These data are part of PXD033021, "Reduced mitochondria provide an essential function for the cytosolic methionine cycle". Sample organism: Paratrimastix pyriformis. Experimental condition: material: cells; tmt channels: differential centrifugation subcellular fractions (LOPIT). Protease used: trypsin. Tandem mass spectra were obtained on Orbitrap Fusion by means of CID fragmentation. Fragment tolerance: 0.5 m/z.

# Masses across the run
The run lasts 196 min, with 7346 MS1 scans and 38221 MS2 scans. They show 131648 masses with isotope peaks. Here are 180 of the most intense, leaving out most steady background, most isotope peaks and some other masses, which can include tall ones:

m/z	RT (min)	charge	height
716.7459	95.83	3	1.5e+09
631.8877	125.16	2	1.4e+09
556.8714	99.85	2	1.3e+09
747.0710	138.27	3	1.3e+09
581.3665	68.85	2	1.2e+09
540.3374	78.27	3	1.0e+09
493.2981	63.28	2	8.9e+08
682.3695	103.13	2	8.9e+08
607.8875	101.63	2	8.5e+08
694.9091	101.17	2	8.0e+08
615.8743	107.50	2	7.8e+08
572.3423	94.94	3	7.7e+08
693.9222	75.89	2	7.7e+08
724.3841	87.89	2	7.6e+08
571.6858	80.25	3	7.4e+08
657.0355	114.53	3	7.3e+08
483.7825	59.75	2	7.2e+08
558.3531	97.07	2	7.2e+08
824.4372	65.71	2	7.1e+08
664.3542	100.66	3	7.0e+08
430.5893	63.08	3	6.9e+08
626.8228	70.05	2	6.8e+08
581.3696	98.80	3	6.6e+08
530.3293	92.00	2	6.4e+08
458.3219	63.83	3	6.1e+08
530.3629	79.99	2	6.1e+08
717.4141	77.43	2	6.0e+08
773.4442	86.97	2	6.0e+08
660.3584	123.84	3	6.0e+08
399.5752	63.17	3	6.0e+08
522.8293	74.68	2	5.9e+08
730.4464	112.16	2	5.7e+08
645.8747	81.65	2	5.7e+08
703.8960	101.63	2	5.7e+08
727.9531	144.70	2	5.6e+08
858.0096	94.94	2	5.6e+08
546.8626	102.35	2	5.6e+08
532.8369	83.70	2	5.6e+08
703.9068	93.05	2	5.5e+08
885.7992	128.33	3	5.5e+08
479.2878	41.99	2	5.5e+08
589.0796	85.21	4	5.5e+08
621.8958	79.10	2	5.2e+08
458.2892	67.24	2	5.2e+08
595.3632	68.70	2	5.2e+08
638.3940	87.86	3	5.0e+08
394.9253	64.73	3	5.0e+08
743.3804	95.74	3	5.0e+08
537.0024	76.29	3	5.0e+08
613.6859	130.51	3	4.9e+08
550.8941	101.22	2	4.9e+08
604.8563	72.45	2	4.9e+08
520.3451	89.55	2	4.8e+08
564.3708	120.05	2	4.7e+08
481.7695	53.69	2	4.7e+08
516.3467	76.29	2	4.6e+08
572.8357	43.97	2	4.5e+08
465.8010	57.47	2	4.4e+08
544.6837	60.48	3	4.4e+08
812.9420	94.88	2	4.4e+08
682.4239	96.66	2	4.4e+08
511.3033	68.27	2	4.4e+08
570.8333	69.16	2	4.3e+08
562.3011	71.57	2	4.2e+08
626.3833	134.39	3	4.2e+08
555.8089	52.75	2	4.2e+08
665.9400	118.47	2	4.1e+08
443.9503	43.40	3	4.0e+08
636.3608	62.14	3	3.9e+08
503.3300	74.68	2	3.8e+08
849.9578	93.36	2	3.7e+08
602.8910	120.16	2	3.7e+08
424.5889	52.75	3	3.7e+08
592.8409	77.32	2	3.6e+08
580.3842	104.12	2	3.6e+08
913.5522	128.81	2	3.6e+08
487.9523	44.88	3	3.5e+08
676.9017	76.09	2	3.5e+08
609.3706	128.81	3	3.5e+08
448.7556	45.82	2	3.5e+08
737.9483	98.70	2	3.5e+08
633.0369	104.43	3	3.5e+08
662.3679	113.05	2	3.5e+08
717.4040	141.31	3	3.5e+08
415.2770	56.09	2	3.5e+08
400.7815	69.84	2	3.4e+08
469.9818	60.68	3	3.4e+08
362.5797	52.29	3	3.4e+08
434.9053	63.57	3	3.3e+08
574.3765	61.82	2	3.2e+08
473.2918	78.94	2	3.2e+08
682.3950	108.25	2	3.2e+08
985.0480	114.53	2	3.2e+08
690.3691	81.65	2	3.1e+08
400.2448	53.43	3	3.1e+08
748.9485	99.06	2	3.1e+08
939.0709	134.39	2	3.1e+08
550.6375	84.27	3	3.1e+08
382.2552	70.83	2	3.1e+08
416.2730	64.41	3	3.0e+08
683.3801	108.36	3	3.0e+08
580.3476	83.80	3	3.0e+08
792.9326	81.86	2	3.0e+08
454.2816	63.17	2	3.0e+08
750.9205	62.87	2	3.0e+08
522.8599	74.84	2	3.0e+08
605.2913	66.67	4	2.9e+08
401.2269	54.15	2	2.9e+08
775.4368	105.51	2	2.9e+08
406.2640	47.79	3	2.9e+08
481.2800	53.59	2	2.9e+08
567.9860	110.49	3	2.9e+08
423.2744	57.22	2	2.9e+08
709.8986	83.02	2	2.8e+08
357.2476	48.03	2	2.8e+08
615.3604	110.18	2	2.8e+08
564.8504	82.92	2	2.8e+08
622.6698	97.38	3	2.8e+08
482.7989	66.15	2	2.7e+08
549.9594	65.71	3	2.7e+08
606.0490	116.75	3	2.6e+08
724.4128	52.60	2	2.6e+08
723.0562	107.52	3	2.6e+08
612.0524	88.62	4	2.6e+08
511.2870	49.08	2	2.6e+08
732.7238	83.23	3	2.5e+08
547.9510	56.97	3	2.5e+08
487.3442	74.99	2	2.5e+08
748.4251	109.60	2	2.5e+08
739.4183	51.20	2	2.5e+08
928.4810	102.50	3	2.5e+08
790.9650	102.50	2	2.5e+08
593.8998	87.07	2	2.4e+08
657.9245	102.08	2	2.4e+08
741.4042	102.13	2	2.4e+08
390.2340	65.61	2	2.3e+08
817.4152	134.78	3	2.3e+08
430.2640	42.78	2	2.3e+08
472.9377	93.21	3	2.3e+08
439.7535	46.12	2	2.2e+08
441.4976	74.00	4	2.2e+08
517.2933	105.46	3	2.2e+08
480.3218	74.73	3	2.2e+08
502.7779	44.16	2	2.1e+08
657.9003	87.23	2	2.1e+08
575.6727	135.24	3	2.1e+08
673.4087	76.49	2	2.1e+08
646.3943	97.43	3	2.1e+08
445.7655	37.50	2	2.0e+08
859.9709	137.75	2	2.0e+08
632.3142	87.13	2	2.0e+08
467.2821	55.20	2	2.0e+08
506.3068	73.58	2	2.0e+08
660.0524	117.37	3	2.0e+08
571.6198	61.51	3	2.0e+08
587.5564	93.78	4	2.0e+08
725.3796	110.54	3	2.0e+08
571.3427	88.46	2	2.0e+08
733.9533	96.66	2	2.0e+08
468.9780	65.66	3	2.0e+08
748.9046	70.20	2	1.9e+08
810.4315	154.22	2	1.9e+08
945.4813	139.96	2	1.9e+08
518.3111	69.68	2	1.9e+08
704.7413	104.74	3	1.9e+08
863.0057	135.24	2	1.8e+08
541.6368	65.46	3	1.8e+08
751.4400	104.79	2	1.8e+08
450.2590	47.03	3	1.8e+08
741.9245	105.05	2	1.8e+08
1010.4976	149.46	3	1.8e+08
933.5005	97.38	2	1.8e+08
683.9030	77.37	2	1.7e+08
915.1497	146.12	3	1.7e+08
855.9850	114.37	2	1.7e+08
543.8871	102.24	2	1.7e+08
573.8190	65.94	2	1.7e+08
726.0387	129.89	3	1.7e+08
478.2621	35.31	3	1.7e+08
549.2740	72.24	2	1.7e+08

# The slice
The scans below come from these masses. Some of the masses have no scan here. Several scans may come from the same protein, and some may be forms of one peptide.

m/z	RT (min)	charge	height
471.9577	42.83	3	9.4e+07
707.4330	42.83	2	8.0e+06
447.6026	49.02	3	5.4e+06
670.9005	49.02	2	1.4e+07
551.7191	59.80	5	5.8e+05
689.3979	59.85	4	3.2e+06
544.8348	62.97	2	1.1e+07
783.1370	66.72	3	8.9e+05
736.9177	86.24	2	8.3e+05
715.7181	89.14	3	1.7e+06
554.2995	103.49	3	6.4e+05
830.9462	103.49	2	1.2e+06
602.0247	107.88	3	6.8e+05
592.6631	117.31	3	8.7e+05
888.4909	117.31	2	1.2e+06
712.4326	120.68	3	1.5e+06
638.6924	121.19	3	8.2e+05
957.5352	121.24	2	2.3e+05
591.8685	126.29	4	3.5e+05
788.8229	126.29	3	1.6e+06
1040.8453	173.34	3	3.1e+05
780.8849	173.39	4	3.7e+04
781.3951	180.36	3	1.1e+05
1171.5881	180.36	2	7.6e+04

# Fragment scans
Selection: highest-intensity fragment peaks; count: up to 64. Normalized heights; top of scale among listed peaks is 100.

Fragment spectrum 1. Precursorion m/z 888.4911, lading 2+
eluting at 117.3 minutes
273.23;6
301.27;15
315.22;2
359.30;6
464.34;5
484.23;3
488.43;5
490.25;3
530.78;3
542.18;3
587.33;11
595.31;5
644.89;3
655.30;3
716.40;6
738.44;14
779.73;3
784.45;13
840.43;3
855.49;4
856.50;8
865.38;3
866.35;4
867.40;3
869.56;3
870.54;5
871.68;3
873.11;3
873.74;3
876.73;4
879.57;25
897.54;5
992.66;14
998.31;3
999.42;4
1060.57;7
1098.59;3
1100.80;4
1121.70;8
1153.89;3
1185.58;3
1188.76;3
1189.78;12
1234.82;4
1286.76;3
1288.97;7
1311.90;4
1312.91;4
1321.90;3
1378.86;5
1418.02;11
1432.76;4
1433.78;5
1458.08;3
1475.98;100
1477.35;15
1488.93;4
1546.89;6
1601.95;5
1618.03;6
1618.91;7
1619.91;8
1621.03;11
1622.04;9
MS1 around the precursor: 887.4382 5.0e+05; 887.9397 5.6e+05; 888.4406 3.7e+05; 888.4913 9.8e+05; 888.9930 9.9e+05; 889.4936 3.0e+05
Putative peptide: (tmt)-APGSLELYEVEAIR
Confidence: 99%
Fragment assignments:
ion	m/z
y3	359.30
y4	488.43
y5	587.33
y6	716.40
y8	992.66
y9	1121.70
y10	1234.82
y11	1321.90
y12	1378.86
y13	1475.98
y13^2+	738.44
b1	301.27
b6	784.45
b7	897.54
b8	1060.57
b9	1189.78
b10	1288.97
b11	1418.02
b12	1488.93
b13	1601.95
a1	273.23

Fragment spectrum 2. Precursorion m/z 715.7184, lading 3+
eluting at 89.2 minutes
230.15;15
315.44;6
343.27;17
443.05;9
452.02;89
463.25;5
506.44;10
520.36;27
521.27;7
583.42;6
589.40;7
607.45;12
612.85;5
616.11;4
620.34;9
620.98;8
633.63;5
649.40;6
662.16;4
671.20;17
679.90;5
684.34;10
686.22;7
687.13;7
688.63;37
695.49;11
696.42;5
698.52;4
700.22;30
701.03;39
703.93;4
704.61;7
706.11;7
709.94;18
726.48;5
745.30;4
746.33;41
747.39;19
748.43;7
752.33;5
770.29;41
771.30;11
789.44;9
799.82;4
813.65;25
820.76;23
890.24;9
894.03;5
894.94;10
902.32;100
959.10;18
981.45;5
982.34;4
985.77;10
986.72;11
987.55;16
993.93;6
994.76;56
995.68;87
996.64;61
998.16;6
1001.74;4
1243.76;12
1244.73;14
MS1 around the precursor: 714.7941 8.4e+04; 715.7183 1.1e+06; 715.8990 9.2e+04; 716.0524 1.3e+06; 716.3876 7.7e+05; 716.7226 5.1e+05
Putative peptide: (tmt)-LYTYPNFDRPEGSK(tmt)
Confidence: 99%
Fragment assignments:
ion	m/z
y2	463.25
y3	520.36
y4	649.40
y5	746.33
y6^2+	452.02
y10^2+	688.63
y12^2+	820.76
b1	343.27
b2	506.44
b3	607.45
b6	981.45
b8	1243.76
b9^2+	700.22
b11^2+	813.65
b3-18	589.40
y11^2+ or b4	770.29
y13^2+ or y6	902.32
precursor-18^3+	709.94
y3 isotope	521.27
y5 isotope	747.39

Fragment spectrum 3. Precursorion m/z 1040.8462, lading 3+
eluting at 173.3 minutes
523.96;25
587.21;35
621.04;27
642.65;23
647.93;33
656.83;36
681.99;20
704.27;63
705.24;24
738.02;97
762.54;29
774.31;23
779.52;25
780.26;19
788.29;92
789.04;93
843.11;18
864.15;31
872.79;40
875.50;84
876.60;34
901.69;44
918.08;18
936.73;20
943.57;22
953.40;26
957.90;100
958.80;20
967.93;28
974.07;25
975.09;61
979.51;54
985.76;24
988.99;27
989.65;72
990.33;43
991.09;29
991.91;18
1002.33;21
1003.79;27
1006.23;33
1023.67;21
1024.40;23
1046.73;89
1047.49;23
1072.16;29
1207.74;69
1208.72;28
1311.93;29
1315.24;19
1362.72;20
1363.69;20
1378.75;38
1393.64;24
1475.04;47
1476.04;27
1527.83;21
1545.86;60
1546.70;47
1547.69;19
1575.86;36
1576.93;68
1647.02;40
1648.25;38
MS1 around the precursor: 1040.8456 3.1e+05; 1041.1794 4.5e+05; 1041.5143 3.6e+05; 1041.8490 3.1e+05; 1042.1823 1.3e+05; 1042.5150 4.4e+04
Putative peptide: (tmt)-SGIQFLNGPPAYTPAGIDIDC(cam)PDGPTAF
Confidence: 90%
Fragment assignments:
ion	m/z
y7	704.27
y9	979.51
y11	1207.74
y15	1545.86
y16	1647.02
b5	762.54
b6	875.50
b7	989.65
b8	1046.73
b11	1311.93
b12	1475.04
b13	1575.86
b15^2+	872.79
b17^2+	957.90
b23^2+	1315.24
y15-18	1527.83
b18-18^2+	1006.23
y7 isotope	705.24
b6 isotope	876.60
y11 isotope	1208.72
b12 isotope	1476.04
y15 isotope	1546.70

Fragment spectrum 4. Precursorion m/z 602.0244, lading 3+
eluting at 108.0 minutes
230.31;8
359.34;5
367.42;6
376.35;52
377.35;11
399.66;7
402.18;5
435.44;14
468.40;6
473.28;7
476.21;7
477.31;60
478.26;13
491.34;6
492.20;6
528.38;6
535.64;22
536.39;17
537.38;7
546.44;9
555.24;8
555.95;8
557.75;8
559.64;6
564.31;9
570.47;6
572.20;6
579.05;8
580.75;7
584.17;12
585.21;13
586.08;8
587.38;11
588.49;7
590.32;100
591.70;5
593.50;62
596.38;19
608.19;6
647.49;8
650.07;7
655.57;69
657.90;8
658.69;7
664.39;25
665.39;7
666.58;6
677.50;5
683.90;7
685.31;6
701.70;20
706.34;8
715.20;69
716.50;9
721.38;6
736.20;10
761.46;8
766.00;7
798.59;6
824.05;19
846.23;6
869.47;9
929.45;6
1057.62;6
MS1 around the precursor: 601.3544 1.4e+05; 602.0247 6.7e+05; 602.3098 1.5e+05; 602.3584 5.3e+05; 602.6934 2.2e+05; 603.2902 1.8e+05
Putative peptide: (tmt)-ALEAALANSGSLTK(tmt)
Confidence: 99%
Fragment assignments:
ion	m/z
y1	376.35
y2	477.31
y3	590.32
y4	677.50
y7^2+	468.40
b5	685.31
b6	798.59
b7	869.47
b7^2+	435.44
b9^2+	535.64
b10^2+	564.31
b12^2+	664.39
b13^2+	715.20
y5-18	716.50
b12-18^2+	655.57
y1 isotope	377.35
y2 isotope	478.26

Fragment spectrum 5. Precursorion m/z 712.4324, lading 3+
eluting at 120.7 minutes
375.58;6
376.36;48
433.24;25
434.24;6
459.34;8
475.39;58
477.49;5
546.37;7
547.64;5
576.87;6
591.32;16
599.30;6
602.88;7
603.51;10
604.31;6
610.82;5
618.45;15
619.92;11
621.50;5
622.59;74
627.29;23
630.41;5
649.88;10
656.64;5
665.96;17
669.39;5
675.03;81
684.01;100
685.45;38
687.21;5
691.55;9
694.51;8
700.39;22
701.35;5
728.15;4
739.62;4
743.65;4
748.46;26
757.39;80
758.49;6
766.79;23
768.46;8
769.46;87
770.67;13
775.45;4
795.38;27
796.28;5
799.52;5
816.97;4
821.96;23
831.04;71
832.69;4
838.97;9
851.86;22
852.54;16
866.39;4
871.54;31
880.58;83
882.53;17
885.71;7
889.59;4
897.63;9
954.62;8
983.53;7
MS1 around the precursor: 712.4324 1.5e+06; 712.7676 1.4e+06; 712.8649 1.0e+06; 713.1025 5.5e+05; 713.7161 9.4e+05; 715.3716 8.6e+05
Putative peptide: TK(tmt)PLVEGPTTLFFVK(tmt)
Confidence: 99%
Fragment assignments:
ion	m/z
y1	376.36
y2	475.39
y3	622.59
y4	769.46
y5	882.53
y6	983.53
y8^2+	591.32
y9^2+	619.92
y13^2+	838.97
b2	459.34
b4	669.39
b5	768.46
b6	897.63
b7	954.62
b9^2+	576.87
b10^2+	627.29
b11^2+	684.01
b12^2+	757.39
b13^2+	831.04
b14^2+	880.58
b10-18^2+	618.45
b11-18^2+	675.03
b12-18^2+	748.46
b13-18^2+	821.96
b14-18^2+	871.54

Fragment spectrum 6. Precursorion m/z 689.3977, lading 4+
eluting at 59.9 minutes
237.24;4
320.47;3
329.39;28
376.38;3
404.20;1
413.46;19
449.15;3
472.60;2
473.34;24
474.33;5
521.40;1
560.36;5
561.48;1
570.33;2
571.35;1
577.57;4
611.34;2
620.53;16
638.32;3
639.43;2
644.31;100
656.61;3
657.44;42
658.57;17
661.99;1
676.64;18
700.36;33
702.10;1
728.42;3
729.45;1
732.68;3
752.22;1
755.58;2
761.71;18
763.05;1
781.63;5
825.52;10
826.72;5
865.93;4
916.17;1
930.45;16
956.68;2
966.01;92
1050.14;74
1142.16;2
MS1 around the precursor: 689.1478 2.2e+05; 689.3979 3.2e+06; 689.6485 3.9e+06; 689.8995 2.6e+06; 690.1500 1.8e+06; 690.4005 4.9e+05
Putative peptide: (tmt)-EK(tmt)K(tmt)EEETPAEAPAPSPK(tmt)
Confidence: 99%
Fragment assignments:
ion	m/z
y1	376.38
y2	473.34
y2^2+	237.24
y3	560.36
y4	657.44
y4^2+	329.39
y5	728.42
y6	825.52
y6^2+	413.46
b7^2+	781.63
b10^2+	930.45
b10^3+	620.53
b11^2+	966.01
b11^3+	644.31
b12^3+	676.64
b13^3+	700.36
b15^3+	761.71
y2 isotope	474.33
y3 isotope	561.48
y4 isotope	658.57
y5 isotope	729.45
y6 isotope	826.72

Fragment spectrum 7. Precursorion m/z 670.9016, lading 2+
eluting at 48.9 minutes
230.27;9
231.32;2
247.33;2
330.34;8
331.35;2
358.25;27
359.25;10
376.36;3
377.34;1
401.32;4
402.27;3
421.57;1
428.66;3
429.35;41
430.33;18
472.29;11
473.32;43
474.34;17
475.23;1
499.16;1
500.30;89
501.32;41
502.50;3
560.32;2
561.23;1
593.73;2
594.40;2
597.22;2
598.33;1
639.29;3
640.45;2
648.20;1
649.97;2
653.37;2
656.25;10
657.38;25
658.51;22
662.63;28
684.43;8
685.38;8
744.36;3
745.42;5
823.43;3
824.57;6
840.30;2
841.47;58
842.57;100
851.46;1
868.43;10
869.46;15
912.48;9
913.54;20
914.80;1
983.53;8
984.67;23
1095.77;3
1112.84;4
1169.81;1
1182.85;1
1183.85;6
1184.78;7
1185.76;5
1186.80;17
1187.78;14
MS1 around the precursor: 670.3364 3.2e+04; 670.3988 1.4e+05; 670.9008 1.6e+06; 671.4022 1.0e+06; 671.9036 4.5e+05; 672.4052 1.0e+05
Putative peptide: (tmt)-QAAPSPSPK(tmt)
Confidence: 99%
Fragment assignments:
ion	m/z
y1	376.36
y2	473.32
y3	560.32
y4	657.38
y5	744.36
y6	841.47
y7	912.48
y8	983.53
b1	358.25
b2	429.35
b3	500.30
b5	684.43
b7	868.43
y4-18	639.29
y6-18	823.43
y6-17	824.57
a1	330.34
a2	401.32
a3	472.29
precursor-17^2+	662.63
y1 isotope	377.34
y2 isotope	474.34

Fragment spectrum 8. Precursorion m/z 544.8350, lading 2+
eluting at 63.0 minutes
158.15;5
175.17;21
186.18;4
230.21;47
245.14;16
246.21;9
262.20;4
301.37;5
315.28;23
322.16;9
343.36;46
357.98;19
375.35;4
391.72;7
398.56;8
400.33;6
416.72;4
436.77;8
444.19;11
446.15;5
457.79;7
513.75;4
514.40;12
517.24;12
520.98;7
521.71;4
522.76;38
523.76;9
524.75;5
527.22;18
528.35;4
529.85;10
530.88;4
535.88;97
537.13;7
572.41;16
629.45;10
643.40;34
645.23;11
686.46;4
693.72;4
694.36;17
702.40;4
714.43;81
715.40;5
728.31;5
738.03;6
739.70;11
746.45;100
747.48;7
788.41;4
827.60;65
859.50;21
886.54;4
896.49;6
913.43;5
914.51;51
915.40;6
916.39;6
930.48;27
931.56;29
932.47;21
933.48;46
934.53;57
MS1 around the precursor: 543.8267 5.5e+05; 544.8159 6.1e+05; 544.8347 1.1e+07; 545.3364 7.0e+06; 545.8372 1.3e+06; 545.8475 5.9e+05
Putative peptide: (tmt)-ITQAALSR
Confidence: 99%
Fragment assignments:
ion	m/z
y1	175.17
y2	262.20
y3	375.35
y5	517.24
y7	746.45
b1	343.36
b2	444.19
b3	572.41
b4	643.40
b5	714.43
b6	827.60
b7	914.51
y1-17	158.15
y2-17	245.14
b7-18	896.49
a1	315.28
a5	686.46
a7	886.54
precursor-18^2+	535.88
b5 isotope	715.40
y7 isotope	747.48
b7 isotope	915.40

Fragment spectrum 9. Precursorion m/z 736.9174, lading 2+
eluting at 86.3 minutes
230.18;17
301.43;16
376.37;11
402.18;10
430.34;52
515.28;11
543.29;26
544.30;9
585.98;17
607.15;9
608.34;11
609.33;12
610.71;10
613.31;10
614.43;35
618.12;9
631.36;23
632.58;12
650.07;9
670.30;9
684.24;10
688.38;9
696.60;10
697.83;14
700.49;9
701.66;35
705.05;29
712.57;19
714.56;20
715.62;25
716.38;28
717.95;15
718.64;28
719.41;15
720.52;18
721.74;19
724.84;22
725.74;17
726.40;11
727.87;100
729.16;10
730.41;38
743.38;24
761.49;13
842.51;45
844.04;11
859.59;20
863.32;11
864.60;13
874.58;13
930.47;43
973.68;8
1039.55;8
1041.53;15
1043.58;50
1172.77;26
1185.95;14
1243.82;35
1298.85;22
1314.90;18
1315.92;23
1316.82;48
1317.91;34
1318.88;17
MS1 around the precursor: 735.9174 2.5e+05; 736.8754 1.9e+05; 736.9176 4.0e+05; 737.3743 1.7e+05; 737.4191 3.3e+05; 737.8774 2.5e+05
Putative peptide: (tmt)-AEIAEVSQQLR
Confidence: 99%
Fragment assignments:
ion	m/z
y4	544.30
y5	631.36
y6	730.41
y7	859.59
y8	930.47
y9	1043.58
y10	1172.77
b3	543.29
b4	614.43
b5	743.38
b6	842.51
b10	1298.85
y5-18	613.31
b8-18	1039.55
a2	402.18
a3	515.28
b2 or y7^2+	430.34
precursor-18^2+	727.87

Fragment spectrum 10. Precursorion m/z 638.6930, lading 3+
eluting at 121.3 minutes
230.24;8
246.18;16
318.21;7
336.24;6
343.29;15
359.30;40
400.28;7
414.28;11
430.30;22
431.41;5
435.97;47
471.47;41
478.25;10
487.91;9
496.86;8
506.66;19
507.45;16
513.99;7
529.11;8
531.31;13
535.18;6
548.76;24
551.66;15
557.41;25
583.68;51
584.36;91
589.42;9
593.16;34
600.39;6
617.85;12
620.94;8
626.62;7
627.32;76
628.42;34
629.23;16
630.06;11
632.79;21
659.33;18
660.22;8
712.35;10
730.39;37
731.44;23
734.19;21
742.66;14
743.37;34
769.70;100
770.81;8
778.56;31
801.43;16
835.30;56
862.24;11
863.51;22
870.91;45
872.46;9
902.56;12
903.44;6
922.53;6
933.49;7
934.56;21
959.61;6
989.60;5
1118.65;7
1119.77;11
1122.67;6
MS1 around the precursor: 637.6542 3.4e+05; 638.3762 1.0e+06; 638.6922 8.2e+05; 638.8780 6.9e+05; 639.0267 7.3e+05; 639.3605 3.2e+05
Putative peptide: (tmt)-DLAAAQAAATAAQTALAR
Confidence: 99%
Fragment assignments:
ion	m/z
y2	246.18
y3	359.30
y4	430.30
y5	531.31
y6	659.33
y7	730.39
y8	801.43
y9	902.56
b4	600.39
b7^2+	435.97
b8^2+	471.47
b9^2+	506.66
b10^2+	557.41
b11^2+	593.16
b14^2+	743.37
b15^2+	778.56
b16^2+	835.30
b17^2+	870.91
y7-18	712.35
y10-18^2+	478.25
y11-18^2+	513.99
b14-18^2+	734.19
b15-18^2+	769.70
precursor-18^3+	632.79
y4 isotope	431.41
y6 isotope	660.22
y7 isotope	731.44
y9 isotope	903.44

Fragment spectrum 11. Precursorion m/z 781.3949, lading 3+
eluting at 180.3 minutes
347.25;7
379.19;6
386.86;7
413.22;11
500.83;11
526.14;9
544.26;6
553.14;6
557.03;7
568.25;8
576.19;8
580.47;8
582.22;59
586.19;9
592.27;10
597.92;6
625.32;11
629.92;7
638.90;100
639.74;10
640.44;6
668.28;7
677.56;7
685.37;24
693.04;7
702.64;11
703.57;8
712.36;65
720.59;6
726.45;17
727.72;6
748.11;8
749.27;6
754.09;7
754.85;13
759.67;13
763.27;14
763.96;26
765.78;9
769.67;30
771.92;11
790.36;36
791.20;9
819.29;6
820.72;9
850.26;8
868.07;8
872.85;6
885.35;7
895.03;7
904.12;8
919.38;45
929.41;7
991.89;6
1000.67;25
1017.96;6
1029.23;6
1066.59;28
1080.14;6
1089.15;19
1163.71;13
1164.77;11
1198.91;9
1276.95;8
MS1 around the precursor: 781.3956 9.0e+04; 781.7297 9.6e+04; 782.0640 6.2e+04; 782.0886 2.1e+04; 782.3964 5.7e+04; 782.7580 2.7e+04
Putative peptide: (tmt)-VEQVSLDYLFEPGEELVM(ox)
Confidence: 99%
Fragment assignments:
ion	m/z
y7	790.36
y8	919.38
y9	1066.59
b3	586.19
b4	685.37
b7	1000.67
b7^2+	500.83
b8	1163.71
b9^2+	638.90
b10^2+	712.36
b17^2+	1089.15
b3-18	568.25
b9-18^2+	629.92
b17-18^2+	1080.14
y7 isotope	791.20
b8 isotope	1164.77

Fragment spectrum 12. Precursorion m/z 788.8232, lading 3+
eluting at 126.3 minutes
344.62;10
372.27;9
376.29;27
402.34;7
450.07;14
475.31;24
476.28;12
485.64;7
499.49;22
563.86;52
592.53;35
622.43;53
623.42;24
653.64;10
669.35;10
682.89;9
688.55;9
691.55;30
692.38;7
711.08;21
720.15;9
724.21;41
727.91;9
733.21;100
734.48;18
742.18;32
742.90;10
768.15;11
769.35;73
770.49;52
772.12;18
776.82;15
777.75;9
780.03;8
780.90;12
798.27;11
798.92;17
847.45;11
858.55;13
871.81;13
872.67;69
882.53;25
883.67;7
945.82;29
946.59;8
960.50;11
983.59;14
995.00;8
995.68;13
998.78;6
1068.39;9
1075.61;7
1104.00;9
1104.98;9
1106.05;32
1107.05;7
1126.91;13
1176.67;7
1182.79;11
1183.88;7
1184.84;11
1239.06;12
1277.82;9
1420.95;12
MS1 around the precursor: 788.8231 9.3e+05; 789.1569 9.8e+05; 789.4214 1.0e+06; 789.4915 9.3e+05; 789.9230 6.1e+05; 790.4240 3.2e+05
Against scan 5, this peptide measures about 229.17 Da heavier. Recurring here: that scan's y1, y2, y3, y4, y5 and y6. Moved by the same mass, divided by the ion's charge: scan 5's b2 to 688.55, b9^2+ to 691.55, b10^2+ to 742.18, b11^2+ to 798.92, b13^2+ to 945.82.
Putative peptide: (tmt)-TK(tmt)PLVEGPTTLFFVK(tmt)
Confidence: 99%
Fragment assignments:
ion	m/z
y1	376.29
y2	475.31
y3	622.43
y4	769.35
y5	882.53
y6	983.59
b2	688.55
b2^2+	344.62
b4^2+	450.07
b5^2+	499.49
b6^2+	563.86
b7^2+	592.53
b9^2+	691.55
b10^2+	742.18
b11^2+	798.92
b13^2+	945.82
b14^2+	995.00
b9-17^2+ or b9-18^2+	682.89
y3 isotope	623.42
y5 isotope	883.67

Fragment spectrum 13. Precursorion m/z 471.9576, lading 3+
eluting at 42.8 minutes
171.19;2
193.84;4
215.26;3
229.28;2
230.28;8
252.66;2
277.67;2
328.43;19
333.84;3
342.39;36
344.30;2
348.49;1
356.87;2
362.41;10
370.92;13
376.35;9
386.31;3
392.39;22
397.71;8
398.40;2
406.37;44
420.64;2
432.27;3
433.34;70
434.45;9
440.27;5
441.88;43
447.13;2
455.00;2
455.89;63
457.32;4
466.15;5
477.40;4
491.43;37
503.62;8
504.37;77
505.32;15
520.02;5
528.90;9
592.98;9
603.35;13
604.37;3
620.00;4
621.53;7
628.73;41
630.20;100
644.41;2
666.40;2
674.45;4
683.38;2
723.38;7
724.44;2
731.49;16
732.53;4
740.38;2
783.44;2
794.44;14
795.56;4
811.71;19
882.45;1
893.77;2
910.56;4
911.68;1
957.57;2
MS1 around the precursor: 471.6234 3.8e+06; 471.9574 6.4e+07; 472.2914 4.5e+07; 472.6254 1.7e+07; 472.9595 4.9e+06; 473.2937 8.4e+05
Putative peptide: (tmt)-RAPEGAVAGK(tmt)
Confidence: 99%
Fragment assignments:
ion	m/z
y1	376.35
y2	433.34
y3	504.37
y4	603.35
y5	674.45
y6	731.49
y8	957.57
b1	386.31
b1^2+	193.84
b2	457.32
b2^2+	229.28
b4	683.38
b4^2+	342.39
b5	740.38
b5^2+	370.92
b6^2+	406.37
b7	910.56
b7^2+	455.89
b8^2+	491.43
b9^2+	520.02
b2-17	440.27
b6-17	794.44
y2 isotope	434.45
y3 isotope	505.32
y4 isotope	604.37
y6 isotope	732.53
b6-17 isotope	795.56
b7 isotope	911.68

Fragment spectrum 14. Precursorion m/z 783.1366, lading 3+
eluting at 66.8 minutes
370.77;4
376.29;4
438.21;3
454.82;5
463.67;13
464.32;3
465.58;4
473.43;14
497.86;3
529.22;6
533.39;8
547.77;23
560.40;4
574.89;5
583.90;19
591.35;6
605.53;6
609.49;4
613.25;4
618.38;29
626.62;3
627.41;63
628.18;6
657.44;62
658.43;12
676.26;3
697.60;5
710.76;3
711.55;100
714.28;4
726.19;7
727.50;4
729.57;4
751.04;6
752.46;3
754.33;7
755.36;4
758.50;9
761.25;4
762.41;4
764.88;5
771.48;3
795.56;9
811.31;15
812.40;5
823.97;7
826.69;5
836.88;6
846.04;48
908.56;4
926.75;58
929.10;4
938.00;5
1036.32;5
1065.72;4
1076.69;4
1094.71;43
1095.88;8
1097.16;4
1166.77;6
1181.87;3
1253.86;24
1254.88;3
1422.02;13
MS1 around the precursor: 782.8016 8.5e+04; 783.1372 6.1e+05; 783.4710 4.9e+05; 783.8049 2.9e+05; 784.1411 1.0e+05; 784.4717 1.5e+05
Putative peptide: (tmt)-K(tmt)APAPAATSPAPATPSPK(tmt)
Confidence: 99%
Fragment assignments:
ion	m/z
y1	376.29
y2	473.43
y3	560.40
y4	657.44
y5	758.50
y7	926.75
y7^2+	463.67
y9	1094.71
y9^2+	547.77
y10	1181.87
y10^2+	591.35
b4	826.69
b6^2+	497.86
b7	1065.72
b7^2+	533.39
b8	1166.77
b8^2+	583.90
b9	1253.86
b9^2+	627.41
b11	1422.02
b11^2+	711.55
b13^2+	795.56
y7-18	908.56
y9-18	1076.69
b9-18^2+	618.38
b12-18^2+	751.04
b16-18^2+	929.10
a3	727.50
y4 isotope	658.43
y9 isotope	1095.88
b9 isotope	1254.88

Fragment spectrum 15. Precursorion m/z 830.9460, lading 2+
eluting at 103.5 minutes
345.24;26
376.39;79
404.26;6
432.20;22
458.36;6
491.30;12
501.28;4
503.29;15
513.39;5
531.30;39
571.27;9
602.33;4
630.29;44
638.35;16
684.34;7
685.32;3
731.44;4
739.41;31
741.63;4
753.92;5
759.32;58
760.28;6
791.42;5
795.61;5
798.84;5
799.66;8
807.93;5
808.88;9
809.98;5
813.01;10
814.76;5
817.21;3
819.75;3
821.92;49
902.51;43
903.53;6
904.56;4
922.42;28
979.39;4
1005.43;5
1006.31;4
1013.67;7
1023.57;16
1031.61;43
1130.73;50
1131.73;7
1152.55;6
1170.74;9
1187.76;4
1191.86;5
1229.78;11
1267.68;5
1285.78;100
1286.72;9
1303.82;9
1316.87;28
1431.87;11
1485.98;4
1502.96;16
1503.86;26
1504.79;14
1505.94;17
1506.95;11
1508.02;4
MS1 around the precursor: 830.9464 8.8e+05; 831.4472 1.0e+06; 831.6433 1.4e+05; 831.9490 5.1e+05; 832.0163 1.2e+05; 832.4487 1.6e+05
Putative peptide: (tmt)-DSVVEYTFDK(tmt)
Confidence: 99%
Fragment assignments:
ion	m/z
y1	376.39
y2	491.30
y3	638.35
y4	739.41
y5	902.51
y6	1031.61
y7	1130.73
y8	1229.78
y9	1316.87
b1	345.24
b2	432.20
b3	531.30
b4	630.29
b5	759.32
b6	922.42
b7	1023.57
b8	1170.74
b9	1285.78
y6-18	1013.67
b3-18	513.39
b7-18	1005.43
b8-18	1152.55
b9-18	1267.68
a2	404.26
a3	503.29
a4	602.33
a5	731.44
precursor-18^2+	821.92
b5 isotope	760.28
y5 isotope	903.53
b7-18 isotope	1006.31
y7 isotope	1131.73
b9 isotope	1286.72

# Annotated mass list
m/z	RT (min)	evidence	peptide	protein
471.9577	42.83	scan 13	(tmt)-RAPEGAVAGK(tmt)	C2H2-type domain-containing protein (A0ABQ8UMF1)
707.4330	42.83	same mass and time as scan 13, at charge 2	(tmt)-RAPEGAVAGK(tmt)	C2H2-type domain-containing protein (A0ABQ8UMF1)
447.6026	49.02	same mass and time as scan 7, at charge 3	(tmt)-QAAPSPSPK(tmt)	C2H2-type domain-containing protein (A0ABQ8UMF1)
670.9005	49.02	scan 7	(tmt)-QAAPSPSPK(tmt)	C2H2-type domain-containing protein (A0ABQ8UMF1)
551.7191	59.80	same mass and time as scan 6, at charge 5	(tmt)-EK(tmt)K(tmt)EEETPAEAPAPSPK(tmt)	C2H2-type domain-containing protein (A0ABQ8UMF1)
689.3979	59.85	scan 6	(tmt)-EK(tmt)K(tmt)EEETPAEAPAPSPK(tmt)	C2H2-type domain-containing protein (A0ABQ8UMF1)
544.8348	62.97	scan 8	(tmt)-ITQAALSR	C2H2-type domain-containing protein (A0ABQ8UMF1)
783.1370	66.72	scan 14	(tmt)-K(tmt)APAPAATSPAPATPSPK(tmt)	C2H2-type domain-containing protein (A0ABQ8UMF1)
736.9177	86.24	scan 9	(tmt)-AEIAEVSQQLR	Nucleoprotein TPR (A0ABQ8UKC9)
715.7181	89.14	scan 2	(tmt)-LYTYPNFDRPEGSK(tmt)	Eukaryotic translation initiation factor 2A (A0ABQ8UXZ4)
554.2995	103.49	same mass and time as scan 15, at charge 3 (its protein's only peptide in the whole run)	(tmt)-DSVVEYTFDK(tmt)	Dynein regulatory complex subunit 7 (A0ABQ8UTJ0) (rests on one peptide)
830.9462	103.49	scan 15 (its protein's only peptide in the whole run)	(tmt)-DSVVEYTFDK(tmt)	Dynein regulatory complex subunit 7 (A0ABQ8UTJ0) (rests on one peptide)
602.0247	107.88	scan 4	(tmt)-ALEAALANSGSLTK(tmt)	Nucleoprotein TPR (A0ABQ8UKC9)
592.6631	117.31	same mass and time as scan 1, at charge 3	(tmt)-APGSLELYEVEAIR	Eukaryotic translation initiation factor 2A (A0ABQ8UXZ4)
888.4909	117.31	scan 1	(tmt)-APGSLELYEVEAIR	Eukaryotic translation initiation factor 2A (A0ABQ8UXZ4)
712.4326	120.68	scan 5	TK(tmt)PLVEGPTTLFFVK(tmt)	C2H2-type domain-containing protein (A0ABQ8UMF1)
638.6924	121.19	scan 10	(tmt)-DLAAAQAAATAAQTALAR	Nucleoprotein TPR (A0ABQ8UKC9)
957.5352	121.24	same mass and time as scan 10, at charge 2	(tmt)-DLAAAQAAATAAQTALAR	Nucleoprotein TPR (A0ABQ8UKC9)
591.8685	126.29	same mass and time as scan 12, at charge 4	(tmt)-TK(tmt)PLVEGPTTLFFVK(tmt)	C2H2-type domain-containing protein (A0ABQ8UMF1)
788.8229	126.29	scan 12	(tmt)-TK(tmt)PLVEGPTTLFFVK(tmt)	C2H2-type domain-containing protein (A0ABQ8UMF1)
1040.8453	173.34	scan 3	(tmt)-SGIQFLNGPPAYTPAGIDIDC(cam)PDGPTAF	Eukaryotic translation initiation factor 2A (A0ABQ8UXZ4)
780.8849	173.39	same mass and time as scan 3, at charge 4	(tmt)-SGIQFLNGPPAYTPAGIDIDC(cam)PDGPTAF	Eukaryotic translation initiation factor 2A (A0ABQ8UXZ4)
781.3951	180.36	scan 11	(tmt)-VEQVSLDYLFEPGEELVM(ox)	C2H2-type domain-containing protein (A0ABQ8UMF1)
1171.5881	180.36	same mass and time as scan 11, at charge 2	(tmt)-VEQVSLDYLFEPGEELVM(ox)	C2H2-type domain-containing protein (A0ABQ8UMF1)

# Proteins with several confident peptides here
- Scans 1, 2 and 3: 3 peptides of Eukaryotic translation initiation factor 2A (PAPYR_1097, A0ABQ8UXZ4). These scans cover residues 12-39, 153-166 and 220-233 of its 790 residues.
- Scans 4, 9 and 10: 3 peptides of Nucleoprotein TPR (PAPYR_4421, A0ABQ8UKC9). These scans cover residues 414-427, 885-902 and 1087-1097 of its 2478 residues.
- Scans 5, 6, 7, 8, 11, 12, 13 and 14: 7 peptides of C2H2-type domain-containing protein (PAPYR_4384, A0ABQ8UMF1). These scans cover residues 26-48, 63-80, 210-219, 223-239, 246-263 and 274-282 of its 297 residues.